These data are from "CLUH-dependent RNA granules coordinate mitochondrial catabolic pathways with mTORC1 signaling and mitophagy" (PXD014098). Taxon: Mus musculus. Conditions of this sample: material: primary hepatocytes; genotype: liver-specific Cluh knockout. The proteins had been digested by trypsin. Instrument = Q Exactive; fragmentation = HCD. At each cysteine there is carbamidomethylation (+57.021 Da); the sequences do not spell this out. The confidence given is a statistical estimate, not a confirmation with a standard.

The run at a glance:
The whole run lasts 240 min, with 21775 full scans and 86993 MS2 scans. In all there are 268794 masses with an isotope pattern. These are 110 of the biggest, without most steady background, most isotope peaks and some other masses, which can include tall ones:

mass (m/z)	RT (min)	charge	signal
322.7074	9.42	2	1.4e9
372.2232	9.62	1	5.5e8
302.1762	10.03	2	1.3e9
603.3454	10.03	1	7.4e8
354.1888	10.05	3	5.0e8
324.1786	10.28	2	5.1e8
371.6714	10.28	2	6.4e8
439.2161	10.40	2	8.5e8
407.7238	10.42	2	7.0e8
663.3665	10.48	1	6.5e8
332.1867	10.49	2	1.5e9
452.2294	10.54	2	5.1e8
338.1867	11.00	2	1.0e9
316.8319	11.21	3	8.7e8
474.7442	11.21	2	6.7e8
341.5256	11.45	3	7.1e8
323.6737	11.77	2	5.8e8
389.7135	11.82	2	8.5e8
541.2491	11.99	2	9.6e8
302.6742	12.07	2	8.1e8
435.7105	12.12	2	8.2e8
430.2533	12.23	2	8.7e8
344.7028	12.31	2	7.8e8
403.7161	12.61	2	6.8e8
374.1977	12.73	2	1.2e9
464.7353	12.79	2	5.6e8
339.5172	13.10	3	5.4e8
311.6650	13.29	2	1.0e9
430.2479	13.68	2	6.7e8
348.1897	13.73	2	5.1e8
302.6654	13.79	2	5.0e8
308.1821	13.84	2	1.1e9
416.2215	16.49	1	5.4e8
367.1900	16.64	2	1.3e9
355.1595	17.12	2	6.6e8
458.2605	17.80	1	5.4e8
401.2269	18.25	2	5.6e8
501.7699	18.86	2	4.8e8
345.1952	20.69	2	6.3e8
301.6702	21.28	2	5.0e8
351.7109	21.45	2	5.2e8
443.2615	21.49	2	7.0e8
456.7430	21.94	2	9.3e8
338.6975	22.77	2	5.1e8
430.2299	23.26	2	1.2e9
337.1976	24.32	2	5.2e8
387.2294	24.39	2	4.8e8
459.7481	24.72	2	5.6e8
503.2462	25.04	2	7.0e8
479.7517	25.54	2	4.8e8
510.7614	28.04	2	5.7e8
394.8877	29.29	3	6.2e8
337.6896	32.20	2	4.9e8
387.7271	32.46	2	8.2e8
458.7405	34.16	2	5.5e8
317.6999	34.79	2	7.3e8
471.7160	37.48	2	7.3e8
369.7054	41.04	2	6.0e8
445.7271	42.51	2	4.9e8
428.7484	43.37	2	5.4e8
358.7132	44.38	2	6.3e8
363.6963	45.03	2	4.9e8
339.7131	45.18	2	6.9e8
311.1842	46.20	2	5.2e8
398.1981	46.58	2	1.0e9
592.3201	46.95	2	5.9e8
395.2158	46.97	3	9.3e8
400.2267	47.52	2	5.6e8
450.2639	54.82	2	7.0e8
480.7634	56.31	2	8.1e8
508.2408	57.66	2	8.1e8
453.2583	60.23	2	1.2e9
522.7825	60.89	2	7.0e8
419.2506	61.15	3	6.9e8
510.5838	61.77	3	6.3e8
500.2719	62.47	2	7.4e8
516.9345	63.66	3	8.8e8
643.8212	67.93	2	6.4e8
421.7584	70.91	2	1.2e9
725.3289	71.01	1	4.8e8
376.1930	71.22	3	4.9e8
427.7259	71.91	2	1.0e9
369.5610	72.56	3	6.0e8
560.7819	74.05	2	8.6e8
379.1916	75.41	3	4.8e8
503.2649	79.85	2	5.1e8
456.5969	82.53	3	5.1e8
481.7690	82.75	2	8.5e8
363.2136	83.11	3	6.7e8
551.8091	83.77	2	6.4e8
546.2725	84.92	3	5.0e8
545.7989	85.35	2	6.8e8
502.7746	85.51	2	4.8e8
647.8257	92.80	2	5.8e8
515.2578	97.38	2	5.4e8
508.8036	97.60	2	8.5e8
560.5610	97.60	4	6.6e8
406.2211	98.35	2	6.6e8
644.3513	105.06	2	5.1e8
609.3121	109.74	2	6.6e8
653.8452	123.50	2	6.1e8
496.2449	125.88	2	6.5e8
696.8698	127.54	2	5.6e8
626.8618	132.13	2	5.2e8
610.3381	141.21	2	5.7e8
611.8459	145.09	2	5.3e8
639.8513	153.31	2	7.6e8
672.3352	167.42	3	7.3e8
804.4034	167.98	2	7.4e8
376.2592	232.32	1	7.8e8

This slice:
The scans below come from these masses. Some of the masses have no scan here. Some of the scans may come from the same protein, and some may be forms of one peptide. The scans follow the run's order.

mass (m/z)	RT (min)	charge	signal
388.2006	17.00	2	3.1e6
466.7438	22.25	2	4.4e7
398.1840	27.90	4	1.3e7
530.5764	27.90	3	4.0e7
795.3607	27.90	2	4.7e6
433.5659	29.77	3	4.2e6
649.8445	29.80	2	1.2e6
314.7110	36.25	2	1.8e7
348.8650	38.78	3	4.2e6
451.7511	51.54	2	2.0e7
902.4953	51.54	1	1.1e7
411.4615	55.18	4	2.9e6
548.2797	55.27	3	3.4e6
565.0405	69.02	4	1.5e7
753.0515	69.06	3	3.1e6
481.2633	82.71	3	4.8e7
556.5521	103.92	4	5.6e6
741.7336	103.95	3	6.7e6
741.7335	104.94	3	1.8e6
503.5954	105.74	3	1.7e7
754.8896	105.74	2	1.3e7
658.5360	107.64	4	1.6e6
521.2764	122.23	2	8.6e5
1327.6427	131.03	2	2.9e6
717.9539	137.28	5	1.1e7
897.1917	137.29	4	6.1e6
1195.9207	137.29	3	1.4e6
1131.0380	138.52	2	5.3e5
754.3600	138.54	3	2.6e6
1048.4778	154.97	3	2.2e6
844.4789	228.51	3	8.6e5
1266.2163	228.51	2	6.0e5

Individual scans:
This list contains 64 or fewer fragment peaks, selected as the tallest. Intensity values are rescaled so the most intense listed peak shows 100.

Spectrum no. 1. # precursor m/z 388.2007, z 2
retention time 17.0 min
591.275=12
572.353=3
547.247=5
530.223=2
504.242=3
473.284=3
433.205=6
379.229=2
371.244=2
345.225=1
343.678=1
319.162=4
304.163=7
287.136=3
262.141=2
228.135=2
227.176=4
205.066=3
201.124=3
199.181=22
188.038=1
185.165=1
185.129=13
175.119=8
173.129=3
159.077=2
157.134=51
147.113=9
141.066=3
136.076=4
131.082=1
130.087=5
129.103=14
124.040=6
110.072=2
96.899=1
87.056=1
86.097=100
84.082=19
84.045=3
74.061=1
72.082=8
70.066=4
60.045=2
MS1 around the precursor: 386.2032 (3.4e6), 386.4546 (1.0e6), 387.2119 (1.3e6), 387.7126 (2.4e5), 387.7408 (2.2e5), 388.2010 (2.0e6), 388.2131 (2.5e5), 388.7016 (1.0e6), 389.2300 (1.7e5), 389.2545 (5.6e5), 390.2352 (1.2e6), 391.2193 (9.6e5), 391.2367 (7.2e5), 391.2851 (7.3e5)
Peak annotations:
* 60.045 = imm. S
* 84.045 = imm. E-H2O
* 86.097 = imm. L/I
* 131.082 = internal SA-CO
* 141.066 = internal SA-H2O
* 157.134 = a2
* 159.077 = internal SA
* 173.129 = internal LS-CO
* 175.119 = y1
* 185.129 = b2
* 201.124 = internal LS
* 287.136 = y2-NH3
* 304.163 = y2
* 343.678 = y6-H2O++
* 433.205 = y3
* 504.242 = y4
* 591.275 = y5
Proposed sequence: ALSAEER
Certainty: confident, 98%
From: 5-formyltetrahydrofolate cyclo-ligase (Mthfs, Q9D110)

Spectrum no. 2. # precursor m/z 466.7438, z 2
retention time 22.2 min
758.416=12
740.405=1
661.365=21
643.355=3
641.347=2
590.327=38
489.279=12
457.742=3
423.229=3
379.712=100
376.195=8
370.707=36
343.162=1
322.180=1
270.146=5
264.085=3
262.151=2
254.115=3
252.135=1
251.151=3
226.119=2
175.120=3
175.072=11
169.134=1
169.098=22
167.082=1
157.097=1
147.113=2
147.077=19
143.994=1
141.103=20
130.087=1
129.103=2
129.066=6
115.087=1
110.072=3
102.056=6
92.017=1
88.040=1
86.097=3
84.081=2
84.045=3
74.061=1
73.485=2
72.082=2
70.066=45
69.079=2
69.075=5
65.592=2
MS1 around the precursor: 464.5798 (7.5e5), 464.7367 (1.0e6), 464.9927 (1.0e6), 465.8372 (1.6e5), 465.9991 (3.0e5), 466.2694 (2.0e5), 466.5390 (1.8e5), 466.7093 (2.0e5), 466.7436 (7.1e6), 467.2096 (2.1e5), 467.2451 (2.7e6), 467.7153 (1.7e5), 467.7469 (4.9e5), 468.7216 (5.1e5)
Peak annotations:
* 74.061 = imm. T
* 84.045 = imm. E-H2O
* 86.097 = imm. L/I
* 102.056 = a1
* 175.120 = y1
* 254.115 = b3-H2O
* 262.151 = y2
* 322.180 = y7-H2O++
* 343.162 = b4
* 457.742 = prec-H2O++
* 590.327 = y6
* 643.355 = y7-H2O
* 661.365 = y7
Proposed sequence: EAAAGLGTSR
Certainty: possible, 40%
From: Ankyrin repeat domain 37 (Ankrd37, A0A1B0GS31), if the peptide is right

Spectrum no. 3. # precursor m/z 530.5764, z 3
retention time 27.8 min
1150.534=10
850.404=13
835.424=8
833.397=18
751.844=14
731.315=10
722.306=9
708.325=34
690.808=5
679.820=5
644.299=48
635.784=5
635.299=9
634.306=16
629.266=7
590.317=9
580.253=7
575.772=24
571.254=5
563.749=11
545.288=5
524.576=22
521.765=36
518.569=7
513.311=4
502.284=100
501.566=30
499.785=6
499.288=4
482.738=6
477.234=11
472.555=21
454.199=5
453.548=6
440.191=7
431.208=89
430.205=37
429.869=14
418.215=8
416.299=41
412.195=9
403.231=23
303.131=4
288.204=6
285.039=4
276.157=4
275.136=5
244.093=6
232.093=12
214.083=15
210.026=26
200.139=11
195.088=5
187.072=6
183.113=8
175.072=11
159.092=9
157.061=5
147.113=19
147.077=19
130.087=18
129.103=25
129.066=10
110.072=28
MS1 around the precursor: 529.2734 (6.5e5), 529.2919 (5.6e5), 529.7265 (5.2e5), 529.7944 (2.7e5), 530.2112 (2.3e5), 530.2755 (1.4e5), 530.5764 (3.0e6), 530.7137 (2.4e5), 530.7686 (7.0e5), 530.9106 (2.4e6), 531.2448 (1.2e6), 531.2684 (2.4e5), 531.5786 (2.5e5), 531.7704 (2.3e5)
Peak annotations:
* 110.072 = imm. H
* 129.103 = y1-H2O
* 130.087 = y1-NH3
* 147.077 = a2
* 147.113 = y1
* 157.061 = b2-H2O
* 159.092 = imm. W
* 175.072 = b2
* 214.083 = b3-H2O
* 232.093 = b3
* 275.136 = a4
* 303.131 = b4
* 412.195 = a5
* 418.215 = y7++
* 440.191 = b5
* 453.548 = y12+++
* 472.555 = y13+++
* 482.738 = y8++
* 501.566 = y14+++
* 524.576 = prec-H2O+++
* 563.749 = b12++
* 575.772 = y10++
* 629.266 = b13++
* 635.299 = y11-H2O++
* 635.784 = y11-NH3++
* 644.299 = y11++
* 679.820 = y12++
* 708.325 = y13++
* 722.306 = b14++
* 751.844 = y14++
* 835.424 = y7
* 1150.534 = y10
Proposed sequence: SSGAHGEEGSARMWK
Certainty: confident, 99%
From: Cytochrome c oxidase subunit 6A1, mitochondrial (Cox6a1, P43024)

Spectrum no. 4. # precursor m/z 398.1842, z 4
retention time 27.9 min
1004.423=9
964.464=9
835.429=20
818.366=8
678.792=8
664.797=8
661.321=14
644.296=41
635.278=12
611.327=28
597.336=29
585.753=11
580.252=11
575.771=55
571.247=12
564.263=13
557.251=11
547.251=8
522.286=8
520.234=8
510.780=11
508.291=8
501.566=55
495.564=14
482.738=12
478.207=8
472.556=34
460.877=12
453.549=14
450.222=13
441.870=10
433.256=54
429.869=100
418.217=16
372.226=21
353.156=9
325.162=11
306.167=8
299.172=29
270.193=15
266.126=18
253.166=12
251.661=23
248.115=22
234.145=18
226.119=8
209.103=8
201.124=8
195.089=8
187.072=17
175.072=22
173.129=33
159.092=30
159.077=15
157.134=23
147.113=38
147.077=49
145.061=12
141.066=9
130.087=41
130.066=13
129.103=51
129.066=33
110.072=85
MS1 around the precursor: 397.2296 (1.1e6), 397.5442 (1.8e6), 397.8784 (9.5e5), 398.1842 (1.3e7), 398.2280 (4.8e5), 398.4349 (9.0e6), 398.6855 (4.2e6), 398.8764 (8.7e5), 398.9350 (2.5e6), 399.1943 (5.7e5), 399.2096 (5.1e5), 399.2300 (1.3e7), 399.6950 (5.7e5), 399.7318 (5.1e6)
The same neutral mass as scan 3, at another charge and at about the same time. Shared peaks include that scan's y7, y7++, y8++, y10++, y11++, y12+++, y13+++ and y14+++.
Peak annotations:
* 110.072 = imm. H
* 129.066 = internal GA
* 129.103 = y1-H2O
* 130.087 = y1-NH3
* 141.066 = internal SA-H2O
* 145.061 = internal SG
* 147.077 = a2
* 147.113 = y1
* 159.077 = internal SA
* 159.092 = imm. W
* 175.072 = b2
* 187.072 = internal GE
* 195.089 = internal HG
* 209.103 = internal AH
* 266.126 = internal GAH
* 353.156 = internal SGAH
* 418.217 = y7++
* 429.869 = y11+++
* 453.549 = y12+++
* 472.556 = y13+++
* 482.738 = y8++
* 501.566 = y14+++
* 575.771 = y10++
* 644.296 = y11++
* 835.429 = y7
* 964.464 = y8
Proposed sequence: SSGAHGEEGSARMWK
Certainty: confident, 99%
From: Cytochrome c oxidase subunit 6A1, mitochondrial (Cox6a1, P43024)

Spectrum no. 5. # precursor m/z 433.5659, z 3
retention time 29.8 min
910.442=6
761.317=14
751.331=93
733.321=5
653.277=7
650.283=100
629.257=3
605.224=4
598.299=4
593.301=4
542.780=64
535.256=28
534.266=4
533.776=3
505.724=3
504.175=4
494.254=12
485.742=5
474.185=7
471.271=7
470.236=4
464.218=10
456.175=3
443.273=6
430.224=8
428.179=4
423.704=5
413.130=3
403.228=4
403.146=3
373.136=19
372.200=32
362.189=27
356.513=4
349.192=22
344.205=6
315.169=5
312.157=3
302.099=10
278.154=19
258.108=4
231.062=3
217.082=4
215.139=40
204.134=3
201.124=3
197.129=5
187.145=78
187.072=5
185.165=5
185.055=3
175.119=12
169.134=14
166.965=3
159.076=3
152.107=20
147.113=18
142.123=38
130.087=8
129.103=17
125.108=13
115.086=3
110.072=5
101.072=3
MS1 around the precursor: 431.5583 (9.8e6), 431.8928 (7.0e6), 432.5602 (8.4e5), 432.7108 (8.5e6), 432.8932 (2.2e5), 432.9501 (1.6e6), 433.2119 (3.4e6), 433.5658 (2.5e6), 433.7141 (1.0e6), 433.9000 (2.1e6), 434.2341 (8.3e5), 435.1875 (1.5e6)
Peak annotations:
* 101.072 = imm. Q
* 175.119 = y1
* 187.145 = a2
* 197.129 = b2-H2O
* 215.139 = b2
* 362.189 = y9+++
* 403.228 = y3
* 430.224 = y7++
* 485.742 = y8-NH3++
* 494.254 = y8++
* 533.776 = y9-H2O++
* 534.266 = y9-NH3++
* 542.780 = y9++
* 593.301 = y10++
Proposed sequence: LTPQGQRDLDR
Certainty: probable, 90%
From: Small ribosomal subunit protein eS19 (Rps19, Q9CZX8)

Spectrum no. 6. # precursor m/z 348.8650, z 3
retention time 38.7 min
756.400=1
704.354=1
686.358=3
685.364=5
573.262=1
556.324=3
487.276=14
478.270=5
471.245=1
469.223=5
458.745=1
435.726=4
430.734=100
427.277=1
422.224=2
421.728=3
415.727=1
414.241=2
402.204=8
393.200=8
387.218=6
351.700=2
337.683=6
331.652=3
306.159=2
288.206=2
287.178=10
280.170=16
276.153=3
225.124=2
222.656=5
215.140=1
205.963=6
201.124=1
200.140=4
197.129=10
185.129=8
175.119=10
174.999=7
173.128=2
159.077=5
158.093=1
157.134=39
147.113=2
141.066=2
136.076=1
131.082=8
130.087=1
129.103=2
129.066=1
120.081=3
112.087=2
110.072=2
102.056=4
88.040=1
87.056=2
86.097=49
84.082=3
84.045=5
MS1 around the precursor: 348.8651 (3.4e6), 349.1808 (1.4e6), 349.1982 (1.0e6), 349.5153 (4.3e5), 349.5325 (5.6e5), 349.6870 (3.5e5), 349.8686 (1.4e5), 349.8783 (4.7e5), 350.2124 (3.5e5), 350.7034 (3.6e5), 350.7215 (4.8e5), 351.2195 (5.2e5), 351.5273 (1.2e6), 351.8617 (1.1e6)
Peak annotations:
* 84.045 = imm. E-H2O
* 86.097 = imm. L/I
* 102.056 = imm. E
* 112.087 = imm. R-NH3
* 131.082 = internal SA-CO
* 141.066 = internal SA-H2O
* 157.134 = a2
* 158.093 = y1-NH3
* 159.077 = internal SA
* 173.128 = internal LS-CO
* 175.119 = y1
* 185.129 = b2
* 201.124 = internal LS
* 222.656 = y3++
* 287.178 = y4++
* 288.206 = y2
* 351.700 = y5++
* 387.218 = y6++
* 421.728 = y7-H2O++
* 422.224 = y7-NH3++
* 427.277 = y3-NH3
* 430.734 = y7++
* 478.270 = y8-H2O++
* 487.276 = y8++
* 556.324 = y4-NH3
* 685.364 = y5-NH3
* 756.400 = y6-NH3
Proposed sequence: ALSAEERLR
Certainty: confident, 99%
From: 5-formyltetrahydrofolate cyclo-ligase (Mthfs, Q9D110)

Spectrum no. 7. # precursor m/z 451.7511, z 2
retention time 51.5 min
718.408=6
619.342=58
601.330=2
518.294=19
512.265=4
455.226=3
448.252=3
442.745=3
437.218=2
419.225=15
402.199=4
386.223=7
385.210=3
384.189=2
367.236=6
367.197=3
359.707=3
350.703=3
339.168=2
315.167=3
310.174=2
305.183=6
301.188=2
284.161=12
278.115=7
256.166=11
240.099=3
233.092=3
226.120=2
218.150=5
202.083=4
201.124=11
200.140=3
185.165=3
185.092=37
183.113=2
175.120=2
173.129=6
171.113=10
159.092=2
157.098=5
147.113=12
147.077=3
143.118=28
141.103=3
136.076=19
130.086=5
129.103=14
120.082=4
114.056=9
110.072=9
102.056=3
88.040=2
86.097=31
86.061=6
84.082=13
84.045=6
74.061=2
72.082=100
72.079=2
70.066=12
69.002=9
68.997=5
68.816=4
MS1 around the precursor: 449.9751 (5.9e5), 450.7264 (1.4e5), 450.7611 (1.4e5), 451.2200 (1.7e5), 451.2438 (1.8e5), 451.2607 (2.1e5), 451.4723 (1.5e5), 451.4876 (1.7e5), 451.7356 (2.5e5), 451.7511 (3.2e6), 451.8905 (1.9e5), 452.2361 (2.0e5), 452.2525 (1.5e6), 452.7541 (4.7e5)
Peak annotations:
* 72.082 = imm. V
* 74.061 = imm. T
* 84.082 = imm. K-NH3
* 86.061 = a1
* 114.056 = b1
* 129.103 = y1-H2O
* 130.086 = y1-NH3
* 143.118 = internal AV-CO
* 147.113 = y1
* 157.098 = a2
* 171.113 = internal AV
* 185.092 = b2
* 200.140 = y2-H2O
* 201.124 = y2-NH3
* 202.083 = internal NS
* 218.150 = y2
* 256.166 = a3
* 284.161 = b3
* 305.183 = y3
* 310.174 = y6++
* 315.167 = internal TVN
* 350.703 = y7-H2O++
* 359.707 = y7++
* 367.197 = b4-H2O
* 385.210 = b4
* 386.223 = y8-H2O++
* 402.199 = y4-NH3
* 419.225 = y4
* 442.745 = prec-H2O++
* 518.294 = y5
* 601.330 = y6-H2O
* 619.342 = y6
* 718.408 = y7
Proposed sequence: [+42.0106]-AAVTVNSAK
Certainty: confident, 99%
From: 5-formyltetrahydrofolate cyclo-ligase (Mthfs, Q9D110)

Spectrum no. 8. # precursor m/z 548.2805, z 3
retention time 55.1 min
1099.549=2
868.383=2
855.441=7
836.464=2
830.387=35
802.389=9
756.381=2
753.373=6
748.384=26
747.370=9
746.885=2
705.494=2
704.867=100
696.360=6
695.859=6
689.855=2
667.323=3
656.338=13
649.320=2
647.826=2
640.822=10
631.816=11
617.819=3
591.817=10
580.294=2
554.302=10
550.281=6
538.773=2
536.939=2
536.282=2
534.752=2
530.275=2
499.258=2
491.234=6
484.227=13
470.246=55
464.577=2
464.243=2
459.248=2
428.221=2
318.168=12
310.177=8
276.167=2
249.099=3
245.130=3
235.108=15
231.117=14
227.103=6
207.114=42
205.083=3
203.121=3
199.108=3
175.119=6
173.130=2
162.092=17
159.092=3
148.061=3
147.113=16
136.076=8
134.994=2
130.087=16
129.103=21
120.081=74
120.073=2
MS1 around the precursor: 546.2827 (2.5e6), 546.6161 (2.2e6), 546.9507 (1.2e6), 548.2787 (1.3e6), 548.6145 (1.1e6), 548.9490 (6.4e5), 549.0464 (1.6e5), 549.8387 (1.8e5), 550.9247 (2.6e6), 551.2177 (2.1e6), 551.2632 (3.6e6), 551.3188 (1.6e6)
Peak annotations:
* 120.081 = imm. F
* 129.103 = y1-H2O
* 130.087 = y1-NH3
* 136.076 = imm. Y
* 147.113 = y1
* 199.108 = internal PE-CO
* 207.114 = a2
* 227.103 = internal PE
* 235.108 = b2
* 245.130 = internal PF
* 310.177 = y2
* 470.246 = y11+++
* 499.258 = y12+++
* 554.302 = y4
* 591.817 = y9++
* 647.826 = y10-NH3++
* 656.338 = y10++
* 667.323 = b11++
* 695.859 = y11-H2O++
* 696.360 = y11-NH3++
* 704.867 = y11++
* 748.384 = y12++
Proposed sequence: FSPENTRKEPFYK
Certainty: confident, 99%
From: Antithrombin-III (Serpinc1, P32261)

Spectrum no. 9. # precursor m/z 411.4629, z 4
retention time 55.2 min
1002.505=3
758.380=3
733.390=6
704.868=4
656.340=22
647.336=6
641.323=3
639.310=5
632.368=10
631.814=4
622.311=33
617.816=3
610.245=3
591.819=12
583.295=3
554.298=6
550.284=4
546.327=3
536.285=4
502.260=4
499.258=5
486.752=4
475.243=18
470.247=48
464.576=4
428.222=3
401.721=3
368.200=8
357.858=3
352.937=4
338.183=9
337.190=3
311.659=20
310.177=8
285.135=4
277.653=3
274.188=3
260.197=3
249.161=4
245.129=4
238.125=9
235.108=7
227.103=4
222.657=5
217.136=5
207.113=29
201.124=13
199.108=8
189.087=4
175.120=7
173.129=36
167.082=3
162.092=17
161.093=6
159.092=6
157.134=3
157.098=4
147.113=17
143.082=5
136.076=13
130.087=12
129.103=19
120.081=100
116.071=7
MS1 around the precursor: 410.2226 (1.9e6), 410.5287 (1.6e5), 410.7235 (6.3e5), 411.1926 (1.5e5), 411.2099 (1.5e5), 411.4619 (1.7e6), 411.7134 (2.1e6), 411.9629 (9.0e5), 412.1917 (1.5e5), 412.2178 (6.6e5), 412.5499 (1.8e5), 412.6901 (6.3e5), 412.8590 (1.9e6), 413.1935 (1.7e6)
Same neutral mass as scan 8, at another charge and at about the same time. Recurring here: that scan's y1, y2, y4, y9++, y10++, y11++, y11+++ and y12+++.
Peak annotations:
* 120.081 = imm. F
* 129.103 = y1-H2O
* 130.087 = y1-NH3
* 136.076 = imm. Y
* 147.113 = y1
* 199.108 = internal PE-CO
* 207.113 = a2
* 217.136 = internal PF-CO
* 227.103 = internal PE
* 235.108 = b2
* 245.129 = internal PF
* 277.653 = y4++
* 310.177 = y2
* 352.937 = y11++++
* 470.247 = y11+++
* 499.258 = y12+++
* 536.285 = y4-H2O
* 554.298 = y4
* 591.819 = y9++
* 647.336 = y10-H2O++
* 656.340 = y10++
* 704.868 = y11++
Proposed sequence: FSPENTRKEPFYK
Certainty: confident, 99%
From: Antithrombin-III (Serpinc1, P32261)

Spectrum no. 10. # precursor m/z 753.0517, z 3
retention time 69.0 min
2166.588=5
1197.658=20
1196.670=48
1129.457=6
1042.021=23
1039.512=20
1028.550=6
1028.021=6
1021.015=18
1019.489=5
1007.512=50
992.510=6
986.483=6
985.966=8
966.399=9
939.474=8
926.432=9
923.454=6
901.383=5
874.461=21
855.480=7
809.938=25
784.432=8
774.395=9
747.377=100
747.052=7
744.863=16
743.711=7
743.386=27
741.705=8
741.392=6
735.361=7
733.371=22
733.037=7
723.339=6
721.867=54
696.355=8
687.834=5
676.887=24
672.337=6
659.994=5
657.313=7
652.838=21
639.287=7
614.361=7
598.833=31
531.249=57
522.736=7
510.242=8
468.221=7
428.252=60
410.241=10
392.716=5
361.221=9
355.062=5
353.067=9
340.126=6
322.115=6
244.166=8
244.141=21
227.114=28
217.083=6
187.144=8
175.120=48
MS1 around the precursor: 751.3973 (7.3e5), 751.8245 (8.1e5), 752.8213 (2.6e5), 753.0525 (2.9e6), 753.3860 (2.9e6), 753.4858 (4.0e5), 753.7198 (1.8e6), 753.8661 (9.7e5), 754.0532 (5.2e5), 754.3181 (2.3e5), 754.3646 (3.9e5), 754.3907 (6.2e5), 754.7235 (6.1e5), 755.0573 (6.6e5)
Peak annotations:
* 175.120 = y1
* 227.114 = b2-NH3
* 244.141 = b2
* 428.252 = y7++
* 510.242 = b4
* 522.736 = b8-NH3++
* 531.249 = b8++
* 598.833 = y10++
* 639.287 = b5
* 676.887 = y11++
* 747.052 = prec-H2O+++
* 747.377 = prec-NH3+++
* 809.938 = y13++
* 855.480 = y7
* 874.461 = y14++
* 1007.512 = y16++
* 1042.021 = b17++
* 1196.670 = y10
Proposed sequence: SRHEEHERPPFVAYPHLR
Certainty: probable, 90%
From: Cytochrome c oxidase subunit 6A1, mitochondrial (Cox6a1, P43024)

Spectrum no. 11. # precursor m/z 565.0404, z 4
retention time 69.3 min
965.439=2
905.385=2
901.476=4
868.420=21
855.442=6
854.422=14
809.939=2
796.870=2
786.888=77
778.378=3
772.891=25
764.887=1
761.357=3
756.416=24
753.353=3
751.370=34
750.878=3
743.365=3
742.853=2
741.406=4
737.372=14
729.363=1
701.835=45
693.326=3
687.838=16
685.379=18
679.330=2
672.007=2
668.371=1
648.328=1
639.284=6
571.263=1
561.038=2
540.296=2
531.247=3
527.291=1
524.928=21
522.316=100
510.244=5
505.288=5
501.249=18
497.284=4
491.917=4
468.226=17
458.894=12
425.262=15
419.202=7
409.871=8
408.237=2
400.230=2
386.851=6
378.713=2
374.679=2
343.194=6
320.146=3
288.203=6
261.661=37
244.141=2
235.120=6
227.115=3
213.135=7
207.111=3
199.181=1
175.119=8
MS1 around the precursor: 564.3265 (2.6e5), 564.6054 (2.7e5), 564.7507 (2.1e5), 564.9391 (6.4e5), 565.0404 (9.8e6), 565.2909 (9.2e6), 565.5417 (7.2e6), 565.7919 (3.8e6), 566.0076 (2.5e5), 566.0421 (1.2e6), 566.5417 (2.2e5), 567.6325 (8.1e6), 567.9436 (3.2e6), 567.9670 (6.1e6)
The same neutral mass as scan 10, in a different charge state and at about the same time. The peaks in common include scan 10's b2, b4, b5, b8++, y1 and y13++.
Peak annotations:
* 175.119 = y1
* 213.135 = y3++
* 227.115 = b2-NH3
* 235.120 = internal PH
* 244.141 = b2
* 261.661 = y4++
* 288.203 = y2
* 320.146 = b5++
* 343.194 = y5++
* 378.713 = y6++
* 386.851 = b9+++
* 408.237 = y3-NH3
* 419.202 = b10+++
* 425.262 = y3
* 468.226 = b11+++
* 501.249 = b12+++
* 505.288 = y4-NH3
* 510.244 = b4
* 522.316 = y4
* 524.928 = b13+++
* 531.247 = b8++
* 540.296 = y13+++
* 571.263 = b9-NH3++
* 639.284 = b5
* 668.371 = y11-NH3++
* 672.007 = y16+++
* 685.379 = y5
* 693.326 = b11-NH3++
* 701.835 = b11++
* 741.406 = y12++
* 742.853 = b12-NH3++
* 751.370 = b12++
* 756.416 = y6
* 778.378 = b13-NH3++
* 786.888 = b13++
* 809.939 = y13++
* 868.420 = b14++
* 905.385 = b7
Proposed sequence: SRHEEHERPPFVAYPHLR
Certainty: confident, 99%
From: Cytochrome c oxidase subunit 6A1, mitochondrial (Cox6a1, P43024)

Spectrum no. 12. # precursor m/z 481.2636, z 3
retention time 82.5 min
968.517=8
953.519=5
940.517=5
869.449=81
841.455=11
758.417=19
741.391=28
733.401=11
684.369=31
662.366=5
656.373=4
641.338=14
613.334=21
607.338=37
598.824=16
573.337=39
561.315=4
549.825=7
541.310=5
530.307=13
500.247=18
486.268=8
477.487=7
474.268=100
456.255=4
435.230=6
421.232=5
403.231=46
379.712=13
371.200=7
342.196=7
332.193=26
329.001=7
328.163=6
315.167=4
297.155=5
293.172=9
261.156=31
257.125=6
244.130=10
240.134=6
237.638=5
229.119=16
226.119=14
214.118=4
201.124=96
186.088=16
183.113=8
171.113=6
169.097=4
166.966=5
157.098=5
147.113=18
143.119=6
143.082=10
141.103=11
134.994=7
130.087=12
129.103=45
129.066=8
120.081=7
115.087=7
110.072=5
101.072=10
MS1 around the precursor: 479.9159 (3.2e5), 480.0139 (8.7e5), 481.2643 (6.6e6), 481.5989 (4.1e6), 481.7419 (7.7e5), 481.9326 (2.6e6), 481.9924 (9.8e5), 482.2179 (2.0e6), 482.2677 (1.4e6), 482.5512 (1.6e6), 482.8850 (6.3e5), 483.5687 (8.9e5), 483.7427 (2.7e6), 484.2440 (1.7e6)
Peak annotations:
* 101.072 = imm. Q
* 115.087 = internal AA-CO
* 129.066 = internal AG
* 129.103 = y1-H2O
* 130.087 = y1-NH3
* 143.082 = internal AA
* 143.119 = internal VA-CO
* 147.113 = y1
* 171.113 = internal VA
* 186.088 = internal GQ
* 201.124 = a2
* 214.118 = internal AAA
* 229.119 = b2
* 237.638 = y5++
* 244.130 = y2-NH3
* 257.125 = internal AGQ
* 261.156 = y2
* 315.167 = y3-NH3
* 328.163 = internal AAAN
* 332.193 = y3
* 371.200 = b7++
* 379.712 = y8++
* 403.231 = y4
* 435.230 = b8++
* 456.255 = internal DRIA
* 474.268 = y5
* 500.247 = b4
* 541.310 = y11-NH3++
* 549.825 = y11++
* 573.337 = y6
* 598.824 = y12-NH3++
* 607.338 = y12++
* 613.334 = b5
* 656.373 = a6
* 684.369 = b6
* 741.391 = b7
* 758.417 = y8
* 841.455 = a8
* 869.449 = b8
* 940.517 = a9
* 968.517 = b9
Proposed sequence: DLDRIAGQVAAANK
Certainty: confident, 99%
From: Small ribosomal subunit protein eS19 (Rps19, Q9CZX8)

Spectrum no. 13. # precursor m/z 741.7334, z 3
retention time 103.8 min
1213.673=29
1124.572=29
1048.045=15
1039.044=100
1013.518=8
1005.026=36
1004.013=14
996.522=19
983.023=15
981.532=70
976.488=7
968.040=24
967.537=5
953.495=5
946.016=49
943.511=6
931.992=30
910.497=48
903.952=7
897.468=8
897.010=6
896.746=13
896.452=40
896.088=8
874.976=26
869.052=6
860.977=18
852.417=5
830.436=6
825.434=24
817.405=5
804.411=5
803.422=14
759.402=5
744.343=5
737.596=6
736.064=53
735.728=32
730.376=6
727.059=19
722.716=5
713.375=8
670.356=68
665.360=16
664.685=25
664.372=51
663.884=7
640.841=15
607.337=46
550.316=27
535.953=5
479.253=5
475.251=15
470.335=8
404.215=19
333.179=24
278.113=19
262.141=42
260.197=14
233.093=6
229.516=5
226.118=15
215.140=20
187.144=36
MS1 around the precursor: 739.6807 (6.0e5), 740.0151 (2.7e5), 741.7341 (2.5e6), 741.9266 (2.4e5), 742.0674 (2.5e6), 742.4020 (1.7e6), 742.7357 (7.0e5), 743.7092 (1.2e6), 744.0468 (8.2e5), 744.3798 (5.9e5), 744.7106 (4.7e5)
Compared with scan 5, this peptide measures about 924.50 Da heavier. Recurring here: scan 5's b2. Moved by the same mass, divided by the ion's charge: scan 5's y9++ to 1005.026 (y19++ here), y9+++ to 670.356 (y19+++ here).
Peak annotations:
* 187.144 = a2
* 215.140 = b2
* 226.118 = internal PQ
* 262.141 = y2
* 333.179 = y3
* 404.215 = y4
* 475.251 = y5
* 550.316 = y11++
* 640.841 = b11++
* 664.372 = y13++
* 670.356 = y19+++
* 713.375 = y14-NH3++
* 735.728 = prec-H2O+++
* 736.064 = prec-NH3+++
* 759.402 = y8
* 825.434 = b15++
* 830.436 = y9
* 874.976 = b16++
* 896.452 = b8
* 910.497 = b17++
* 946.016 = b18++
* 981.532 = b19++
* 996.522 = y19-NH3++
* 1005.026 = y19++
* 1039.044 = b20++
* 1124.572 = b10
Proposed sequence: LTPQGQRDLDRIAGQVAAAN[+0.9840]K
Certainty: confident, 99%
From: Small ribosomal subunit protein eS19 (Rps19, Q9CZX8)

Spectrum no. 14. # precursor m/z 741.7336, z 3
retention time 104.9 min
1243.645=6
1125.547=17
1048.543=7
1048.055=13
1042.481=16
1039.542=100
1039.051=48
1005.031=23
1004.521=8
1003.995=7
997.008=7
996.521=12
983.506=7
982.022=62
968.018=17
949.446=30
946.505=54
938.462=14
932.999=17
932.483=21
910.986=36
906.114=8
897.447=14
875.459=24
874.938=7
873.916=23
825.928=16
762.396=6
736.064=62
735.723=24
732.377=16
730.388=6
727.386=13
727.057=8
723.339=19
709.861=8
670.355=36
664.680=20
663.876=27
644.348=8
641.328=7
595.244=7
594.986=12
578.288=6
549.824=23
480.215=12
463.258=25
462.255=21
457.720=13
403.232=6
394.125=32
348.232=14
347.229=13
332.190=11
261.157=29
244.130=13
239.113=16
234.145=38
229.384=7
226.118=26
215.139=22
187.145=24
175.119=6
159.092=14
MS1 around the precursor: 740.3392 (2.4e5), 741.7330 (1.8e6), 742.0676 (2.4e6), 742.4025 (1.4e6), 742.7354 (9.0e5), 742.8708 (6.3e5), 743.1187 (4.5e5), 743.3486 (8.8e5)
Same precursor as scan 13. A modification may sit on another residue here, which would move the fragments between the two sites. The peaks in common include that scan's b2, b20++, y19++ and y19+++.
Peak annotations:
* 187.145 = a2
* 215.139 = b2
* 226.118 = internal PQ
* 244.130 = y2-NH3
* 261.157 = y2
* 332.190 = y3
* 403.232 = y4
* 463.258 = y10-NH3++
* 549.824 = y11++
* 641.328 = b11++
* 663.876 = y13++
* 670.355 = y19+++
* 735.723 = prec-H2O+++
* 736.064 = prec-NH3+++
* 825.928 = b15++
* 875.459 = b16++
* 897.447 = b8
* 910.986 = b17++
* 946.505 = b18++
* 982.022 = b19++
* 996.521 = y19-NH3++
* 1005.031 = y19++
* 1039.051 = b20++
* 1125.547 = b10
Proposed sequence: LTPQGQ[+0.9840]RDLDRIAGQVAAANK
Certainty: possible, 55%
Could also be: LTPQ[+0.9840]GQRDLDRIAGQVAAANK - possible, 40%
The doubt is over which residue is modified.
From: Small ribosomal subunit protein eS19 (Rps19, Q9CZX8)

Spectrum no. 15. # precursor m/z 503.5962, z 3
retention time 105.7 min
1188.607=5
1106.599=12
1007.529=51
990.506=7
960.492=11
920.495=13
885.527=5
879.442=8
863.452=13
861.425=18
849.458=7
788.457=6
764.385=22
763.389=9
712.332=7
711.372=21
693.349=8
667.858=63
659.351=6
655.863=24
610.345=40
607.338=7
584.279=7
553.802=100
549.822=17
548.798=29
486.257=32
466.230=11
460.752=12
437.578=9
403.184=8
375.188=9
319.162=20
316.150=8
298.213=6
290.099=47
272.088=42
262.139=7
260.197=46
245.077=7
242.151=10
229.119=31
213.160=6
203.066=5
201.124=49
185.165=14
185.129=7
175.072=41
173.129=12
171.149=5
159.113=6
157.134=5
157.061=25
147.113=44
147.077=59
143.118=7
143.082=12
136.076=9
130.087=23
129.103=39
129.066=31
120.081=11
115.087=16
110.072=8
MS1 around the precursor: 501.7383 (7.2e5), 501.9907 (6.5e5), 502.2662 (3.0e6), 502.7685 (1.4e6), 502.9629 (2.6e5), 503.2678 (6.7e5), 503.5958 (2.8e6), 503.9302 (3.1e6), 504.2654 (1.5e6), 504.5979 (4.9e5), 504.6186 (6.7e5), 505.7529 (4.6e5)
Peak annotations:
* 120.081 = imm. F
* 129.103 = y1-H2O
* 130.087 = y1-NH3
* 147.077 = a2
* 147.113 = y1
* 157.061 = b2-H2O
* 175.072 = b2
* 185.165 = internal LV-CO
* 201.124 = internal DL-CO
* 203.066 = internal SD
* 213.160 = internal LV
* 229.119 = internal DL
* 262.139 = y2
* 272.088 = b3-H2O
* 290.099 = b3
* 316.150 = internal SDL
* 319.162 = y3
* 375.188 = a4
* 403.184 = b4
* 460.752 = y8++
* 466.230 = y4
* 553.802 = y10++
* 610.345 = y11++
* 659.351 = y12-NH3++
* 667.858 = y12++
* 711.372 = y13++
* 849.458 = y7
* 920.495 = y8
* 990.506 = y9-NH3
* 1007.529 = y9
* 1106.599 = y10
Proposed sequence: SSDLVSANRLFGDK
Certainty: confident, 99%
From: Antithrombin-III (Serpinc1, P32261)

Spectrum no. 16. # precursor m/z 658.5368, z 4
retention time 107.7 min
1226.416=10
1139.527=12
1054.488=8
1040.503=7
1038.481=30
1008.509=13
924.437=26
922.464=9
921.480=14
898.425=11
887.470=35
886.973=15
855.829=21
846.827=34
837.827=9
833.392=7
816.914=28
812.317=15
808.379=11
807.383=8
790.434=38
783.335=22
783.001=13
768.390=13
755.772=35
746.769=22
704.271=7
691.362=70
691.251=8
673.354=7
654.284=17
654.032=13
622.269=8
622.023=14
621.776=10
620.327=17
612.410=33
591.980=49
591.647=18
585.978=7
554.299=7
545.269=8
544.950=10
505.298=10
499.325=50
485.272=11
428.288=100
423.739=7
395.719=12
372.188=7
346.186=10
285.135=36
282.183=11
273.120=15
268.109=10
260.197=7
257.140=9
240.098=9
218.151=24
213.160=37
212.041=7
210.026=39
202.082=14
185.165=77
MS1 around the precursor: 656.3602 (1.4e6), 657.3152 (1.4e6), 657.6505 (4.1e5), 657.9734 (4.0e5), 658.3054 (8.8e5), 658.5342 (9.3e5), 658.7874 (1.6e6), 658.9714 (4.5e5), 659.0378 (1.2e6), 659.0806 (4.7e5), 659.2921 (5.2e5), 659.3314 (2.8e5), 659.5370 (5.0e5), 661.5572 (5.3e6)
Peak annotations: none
Proposed sequence: unassigned

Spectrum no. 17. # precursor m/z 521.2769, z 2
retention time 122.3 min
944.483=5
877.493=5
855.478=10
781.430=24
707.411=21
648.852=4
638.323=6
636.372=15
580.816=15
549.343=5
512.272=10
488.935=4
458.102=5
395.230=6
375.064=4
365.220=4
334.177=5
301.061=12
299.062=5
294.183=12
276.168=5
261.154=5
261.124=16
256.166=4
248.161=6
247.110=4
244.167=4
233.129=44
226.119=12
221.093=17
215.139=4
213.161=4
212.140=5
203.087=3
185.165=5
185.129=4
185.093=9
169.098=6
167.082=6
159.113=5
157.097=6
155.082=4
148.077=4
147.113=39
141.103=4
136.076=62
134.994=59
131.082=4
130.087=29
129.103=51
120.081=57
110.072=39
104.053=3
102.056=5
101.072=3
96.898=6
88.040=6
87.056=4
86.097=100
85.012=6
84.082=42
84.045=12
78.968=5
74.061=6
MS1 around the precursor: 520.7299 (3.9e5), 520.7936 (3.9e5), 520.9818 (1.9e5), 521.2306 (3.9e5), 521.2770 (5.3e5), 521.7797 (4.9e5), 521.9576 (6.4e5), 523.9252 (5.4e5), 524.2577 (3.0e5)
Peak annotations:
* 74.061 = imm. T
* 84.082 = imm. K-NH3
* 86.097 = imm. L/I
* 104.053 = imm. M
* 120.081 = imm. F
* 129.103 = y1-H2O
* 130.087 = y1-NH3
* 136.076 = imm. Y
* 147.113 = y1
* 185.129 = internal AL
* 203.087 = internal MA
* 233.129 = a2
* 256.166 = internal ALA
* 261.124 = b2
* 294.183 = y2
* 334.177 = a3
* 365.220 = y3
* 512.272 = prec-H2O++
* 549.343 = y5
* 781.430 = y7
Proposed sequence: PYTMALAFK
Certainty: confident, 99%
From: 5-formyltetrahydrofolate cyclo-ligase (Mthfs, Q9D110)

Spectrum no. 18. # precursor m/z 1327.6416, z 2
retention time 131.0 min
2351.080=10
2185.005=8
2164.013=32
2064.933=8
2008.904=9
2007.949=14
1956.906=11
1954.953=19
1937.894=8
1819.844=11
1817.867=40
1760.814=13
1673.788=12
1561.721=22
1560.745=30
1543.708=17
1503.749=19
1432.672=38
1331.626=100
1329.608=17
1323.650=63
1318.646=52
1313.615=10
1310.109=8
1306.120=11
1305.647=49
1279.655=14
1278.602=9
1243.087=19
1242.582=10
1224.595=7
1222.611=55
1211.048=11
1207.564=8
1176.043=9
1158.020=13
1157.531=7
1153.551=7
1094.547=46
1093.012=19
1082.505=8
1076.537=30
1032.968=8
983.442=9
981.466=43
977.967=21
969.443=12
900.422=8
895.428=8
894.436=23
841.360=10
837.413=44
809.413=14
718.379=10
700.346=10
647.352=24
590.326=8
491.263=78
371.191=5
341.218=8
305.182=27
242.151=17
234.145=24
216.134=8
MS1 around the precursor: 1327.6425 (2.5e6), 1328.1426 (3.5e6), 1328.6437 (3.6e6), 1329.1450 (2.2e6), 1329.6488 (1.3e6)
Peak annotations: none
Proposed sequence: not identified

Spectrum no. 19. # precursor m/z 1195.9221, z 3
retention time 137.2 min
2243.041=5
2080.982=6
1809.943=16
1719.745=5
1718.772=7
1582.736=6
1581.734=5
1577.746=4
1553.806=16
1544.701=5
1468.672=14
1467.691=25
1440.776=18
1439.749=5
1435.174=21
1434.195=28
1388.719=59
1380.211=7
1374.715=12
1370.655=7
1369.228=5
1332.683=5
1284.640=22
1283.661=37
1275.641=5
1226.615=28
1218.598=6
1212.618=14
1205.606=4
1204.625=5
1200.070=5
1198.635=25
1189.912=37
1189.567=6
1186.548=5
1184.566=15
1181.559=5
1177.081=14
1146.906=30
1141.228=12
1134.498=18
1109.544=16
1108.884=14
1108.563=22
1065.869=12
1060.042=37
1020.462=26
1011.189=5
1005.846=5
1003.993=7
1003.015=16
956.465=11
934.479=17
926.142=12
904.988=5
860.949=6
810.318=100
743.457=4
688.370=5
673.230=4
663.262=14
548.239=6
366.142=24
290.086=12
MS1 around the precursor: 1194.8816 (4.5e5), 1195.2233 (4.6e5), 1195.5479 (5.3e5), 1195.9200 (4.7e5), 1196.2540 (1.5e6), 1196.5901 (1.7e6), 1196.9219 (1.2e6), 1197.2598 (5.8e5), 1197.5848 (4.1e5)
Peak annotations:
* 548.239 = internal PTGYE
* 663.262 = internal PTGYED
* 743.457 = b6
* 810.318 = y7
* 860.949 = b15++
* 934.479 = b16++
* 1003.015 = b17++
* 1020.462 = y9
* 1060.042 = b18++
* 1108.563 = b19++
* 1134.498 = y10
* 1177.081 = b20++
* 1189.912 = prec-H2O+++
* 1198.635 = b10
* 1226.615 = b21++
* 1283.661 = b22++
* 1380.211 = b24-NH3++
* 1388.719 = b24++
* 1467.691 = y13
* 1581.734 = y14
* 1582.736 = y14 isotope
* 1718.772 = y15
Proposed sequence: IRTKPFPWGDGNHTLFHNPHVNPLPTGYEDE
Certainty: probable, 90%
From: Cytochrome c oxidase subunit 6A1, mitochondrial (Cox6a1, P43024)

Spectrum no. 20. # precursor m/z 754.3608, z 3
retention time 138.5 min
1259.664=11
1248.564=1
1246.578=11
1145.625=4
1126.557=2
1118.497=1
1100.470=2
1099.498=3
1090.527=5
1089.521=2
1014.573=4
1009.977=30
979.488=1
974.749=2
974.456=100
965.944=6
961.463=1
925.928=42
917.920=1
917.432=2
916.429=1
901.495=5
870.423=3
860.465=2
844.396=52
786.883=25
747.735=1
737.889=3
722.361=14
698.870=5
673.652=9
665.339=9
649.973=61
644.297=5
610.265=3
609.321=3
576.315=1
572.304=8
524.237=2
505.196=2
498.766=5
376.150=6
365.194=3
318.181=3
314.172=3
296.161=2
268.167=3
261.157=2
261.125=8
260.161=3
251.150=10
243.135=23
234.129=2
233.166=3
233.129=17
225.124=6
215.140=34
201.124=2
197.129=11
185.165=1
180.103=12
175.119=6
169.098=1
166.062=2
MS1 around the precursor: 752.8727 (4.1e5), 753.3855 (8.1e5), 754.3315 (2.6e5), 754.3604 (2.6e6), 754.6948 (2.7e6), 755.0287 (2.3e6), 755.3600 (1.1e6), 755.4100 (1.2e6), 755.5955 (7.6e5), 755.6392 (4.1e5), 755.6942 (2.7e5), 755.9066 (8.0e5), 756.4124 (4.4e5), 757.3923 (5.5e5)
Peak annotations:
* 169.098 = internal AP
* 175.119 = y1
* 215.140 = a2
* 225.124 = b2-H2O
* 233.129 = internal PY-CO
* 243.135 = b2
* 261.125 = internal PY
* 296.161 = b3-H2O
* 314.172 = b3
* 376.150 = internal PYD
* 498.766 = y9++
* 505.196 = internal PYDE
* 572.304 = y10++
* 576.315 = y6
* 649.973 = y16+++
* 665.339 = y11++
* 673.652 = y17+++
* 722.361 = y12++
* 786.883 = y13++
* 844.396 = y14++
* 925.928 = y15++
* 965.944 = y16-NH3++
* 974.456 = y16++
* 1009.977 = y17++
* 1100.470 = b9-H2O
* 1126.557 = y10-NH3
Proposed sequence: ELAPYDENWFYTRAASTAR
Certainty: confident, 99%
From: Small ribosomal subunit protein eS19 (Rps19, Q9CZX8)

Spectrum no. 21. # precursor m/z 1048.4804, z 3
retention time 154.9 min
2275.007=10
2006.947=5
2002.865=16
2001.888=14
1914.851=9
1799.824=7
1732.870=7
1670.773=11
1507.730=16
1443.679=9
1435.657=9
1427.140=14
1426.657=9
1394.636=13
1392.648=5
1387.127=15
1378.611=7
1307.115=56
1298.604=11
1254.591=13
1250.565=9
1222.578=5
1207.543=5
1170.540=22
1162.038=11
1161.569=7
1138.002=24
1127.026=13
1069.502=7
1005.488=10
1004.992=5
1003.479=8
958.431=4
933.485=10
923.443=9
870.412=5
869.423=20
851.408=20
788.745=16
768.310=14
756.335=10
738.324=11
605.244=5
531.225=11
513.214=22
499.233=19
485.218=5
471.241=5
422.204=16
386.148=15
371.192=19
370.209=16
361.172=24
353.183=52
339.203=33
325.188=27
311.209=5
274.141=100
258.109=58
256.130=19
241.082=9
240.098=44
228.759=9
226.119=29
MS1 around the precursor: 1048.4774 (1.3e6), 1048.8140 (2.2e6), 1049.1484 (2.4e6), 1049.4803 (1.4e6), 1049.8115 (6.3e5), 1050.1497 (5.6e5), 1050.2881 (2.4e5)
Peak annotations:
* 226.119 = internal PQ
* 240.098 = b2-H2O
* 241.082 = b2-NH3
* 256.130 = y3-H2O
* 258.109 = b2
* 274.141 = y3
* 339.203 = internal PQI
* 353.183 = b3-H2O
* 361.172 = y4
* 371.192 = b3
* 386.148 = internal CPQ
* 499.233 = internal QICP
* 513.214 = b4-H2O
* 531.225 = b4
* 605.244 = y6
* 738.324 = b6-H2O
* 756.335 = b6
* 768.310 = y7
* 851.408 = b7-H2O
* 869.423 = b7
* 1138.002 = y20++
* 1298.604 = y23-NH3++
* 1307.115 = y23++
* 1378.611 = y24-NH3++
* 1387.127 = y24++
* 1426.657 = b24-H2O++
* 1427.140 = b24-NH3++
* 1435.657 = b24++
* 1443.679 = y25++
* 2275.007 = y20
Proposed sequence: EQICPQIPVDEHDMKVDEVLYEDSPAS
Certainty: probable, 90%
From: 5-formyltetrahydrofolate cyclo-ligase (Mthfs, Q9D110)

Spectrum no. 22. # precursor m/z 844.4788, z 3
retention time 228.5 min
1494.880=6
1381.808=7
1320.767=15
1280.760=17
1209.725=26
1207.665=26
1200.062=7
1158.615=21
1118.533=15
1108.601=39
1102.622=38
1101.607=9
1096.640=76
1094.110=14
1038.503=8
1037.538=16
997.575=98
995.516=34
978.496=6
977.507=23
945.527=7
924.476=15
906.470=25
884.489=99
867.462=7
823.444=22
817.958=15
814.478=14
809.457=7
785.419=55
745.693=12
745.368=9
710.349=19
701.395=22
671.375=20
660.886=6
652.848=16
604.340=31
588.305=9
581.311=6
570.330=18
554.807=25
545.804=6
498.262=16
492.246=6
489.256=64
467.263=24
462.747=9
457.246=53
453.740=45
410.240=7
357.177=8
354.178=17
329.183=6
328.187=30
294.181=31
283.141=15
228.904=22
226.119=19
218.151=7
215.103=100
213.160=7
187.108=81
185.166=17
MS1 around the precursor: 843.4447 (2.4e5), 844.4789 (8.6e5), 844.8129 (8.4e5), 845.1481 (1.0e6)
Peak annotations:
* 185.166 = internal VI-CO
* 187.108 = a2
* 213.160 = internal VI
* 215.103 = b2
* 226.119 = internal PQ
* 283.141 = internal PQG
* 294.181 = y2
* 328.187 = b3
* 329.183 = internal NTI
* 354.178 = internal PQGA
* 357.177 = internal INE
* 457.246 = y3
* 467.263 = internal PQGAI
* 492.246 = internal NTIY
* 570.330 = y4
* 671.375 = y5
* 785.419 = y6
* 867.462 = y7-NH3
* 884.489 = y7
* 997.575 = y8
* 1037.538 = b10
* 1094.110 = y20-NH3++
* 1096.640 = y9
* 1102.622 = y20++
* 1209.725 = y10
* 1280.760 = y11
* 1381.808 = y12
* 1494.880 = y13
Proposed sequence: DVIPQGAINELTALVLVNTIYFK
Certainty: confident, 99%
From: Antithrombin-III (Serpinc1, P32261)

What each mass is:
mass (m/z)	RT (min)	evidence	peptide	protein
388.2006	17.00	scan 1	ALSAEER	Mthfs
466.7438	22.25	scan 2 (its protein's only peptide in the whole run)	EAAAGLGTSR (only a guess)	Ankrd37, if the peptide is right (rests on one peptide)
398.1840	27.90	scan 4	SSGAHGEEGSARMWK	Cox6a1
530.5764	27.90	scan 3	SSGAHGEEGSARMWK	Cox6a1
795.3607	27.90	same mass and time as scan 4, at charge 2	SSGAHGEEGSARMWK	Cox6a1
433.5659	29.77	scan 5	LTPQGQRDLDR	Rps19
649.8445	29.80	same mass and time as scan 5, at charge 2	LTPQGQRDLDR	Rps19
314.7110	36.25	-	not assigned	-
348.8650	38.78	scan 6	ALSAEERLR	Mthfs
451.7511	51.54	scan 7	[+42.0106]-AAVTVNSAK	Mthfs
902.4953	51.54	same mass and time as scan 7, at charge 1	[+42.0106]-AAVTVNSAK	Mthfs
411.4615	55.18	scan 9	FSPENTRKEPFYK	Serpinc1
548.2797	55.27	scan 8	FSPENTRKEPFYK	Serpinc1
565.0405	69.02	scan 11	SRHEEHERPPFVAYPHLR	Cox6a1
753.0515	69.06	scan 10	SRHEEHERPPFVAYPHLR	Cox6a1
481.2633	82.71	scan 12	DLDRIAGQVAAANK	Rps19
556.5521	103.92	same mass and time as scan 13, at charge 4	LTPQGQRDLDRIAGQVAAAN[+0.9840]K	Rps19
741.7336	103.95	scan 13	LTPQGQRDLDRIAGQVAAAN[+0.9840]K	Rps19
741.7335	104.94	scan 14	LTPQGQ[+0.9840]RDLDRIAGQVAAANK (site uncertain)	Rps19
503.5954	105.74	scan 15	SSDLVSANRLFGDK	Serpinc1
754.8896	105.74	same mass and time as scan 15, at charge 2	SSDLVSANRLFGDK	Serpinc1
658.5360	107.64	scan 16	not assigned	-
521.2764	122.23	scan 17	PYTMALAFK	Mthfs
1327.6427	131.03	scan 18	not assigned	-
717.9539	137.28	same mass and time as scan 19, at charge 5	IRTKPFPWGDGNHTLFHNPHVNPLPTGYEDE	Cox6a1
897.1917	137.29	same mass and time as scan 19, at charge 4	IRTKPFPWGDGNHTLFHNPHVNPLPTGYEDE	Cox6a1
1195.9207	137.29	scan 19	IRTKPFPWGDGNHTLFHNPHVNPLPTGYEDE	Cox6a1
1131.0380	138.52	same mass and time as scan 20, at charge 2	ELAPYDENWFYTRAASTAR	Rps19
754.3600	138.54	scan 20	ELAPYDENWFYTRAASTAR	Rps19
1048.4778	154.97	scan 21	EQICPQIPVDEHDMKVDEVLYEDSPAS	Mthfs
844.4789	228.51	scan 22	DVIPQGAINELTALVLVNTIYFK	Serpinc1
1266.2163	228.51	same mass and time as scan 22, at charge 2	DVIPQGAINELTALVLVNTIYFK	Serpinc1

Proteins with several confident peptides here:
- Scans 1, 6, 7, 17 and 21: 5 peptides of 5-formyltetrahydrofolate cyclo-ligase (Mthfs, Q9D110). These scans cover residues 2-10, 23-31 and 168-203 of its 203 residues.
- Scans 3, 4, 10, 11 and 19: 3 peptides of Cytochrome c oxidase subunit 6A1, mitochondrial (Cox6a1, P43024). These scans cover residues 27-41 and 63-111 of its 111 residues.
- Scans 5, 12, 13, 14 and 20: 4 peptides of Small ribosomal subunit protein eS19 (Rps19, Q9CZX8). These scans cover residues 44-62 and 123-143 of its 145 residues.
- Scans 8, 9, 15 and 22: 3 peptides of Antithrombin-III (Serpinc1, P32261). These scans cover residues 170-183, 233-255 and 262-274 of its 465 residues.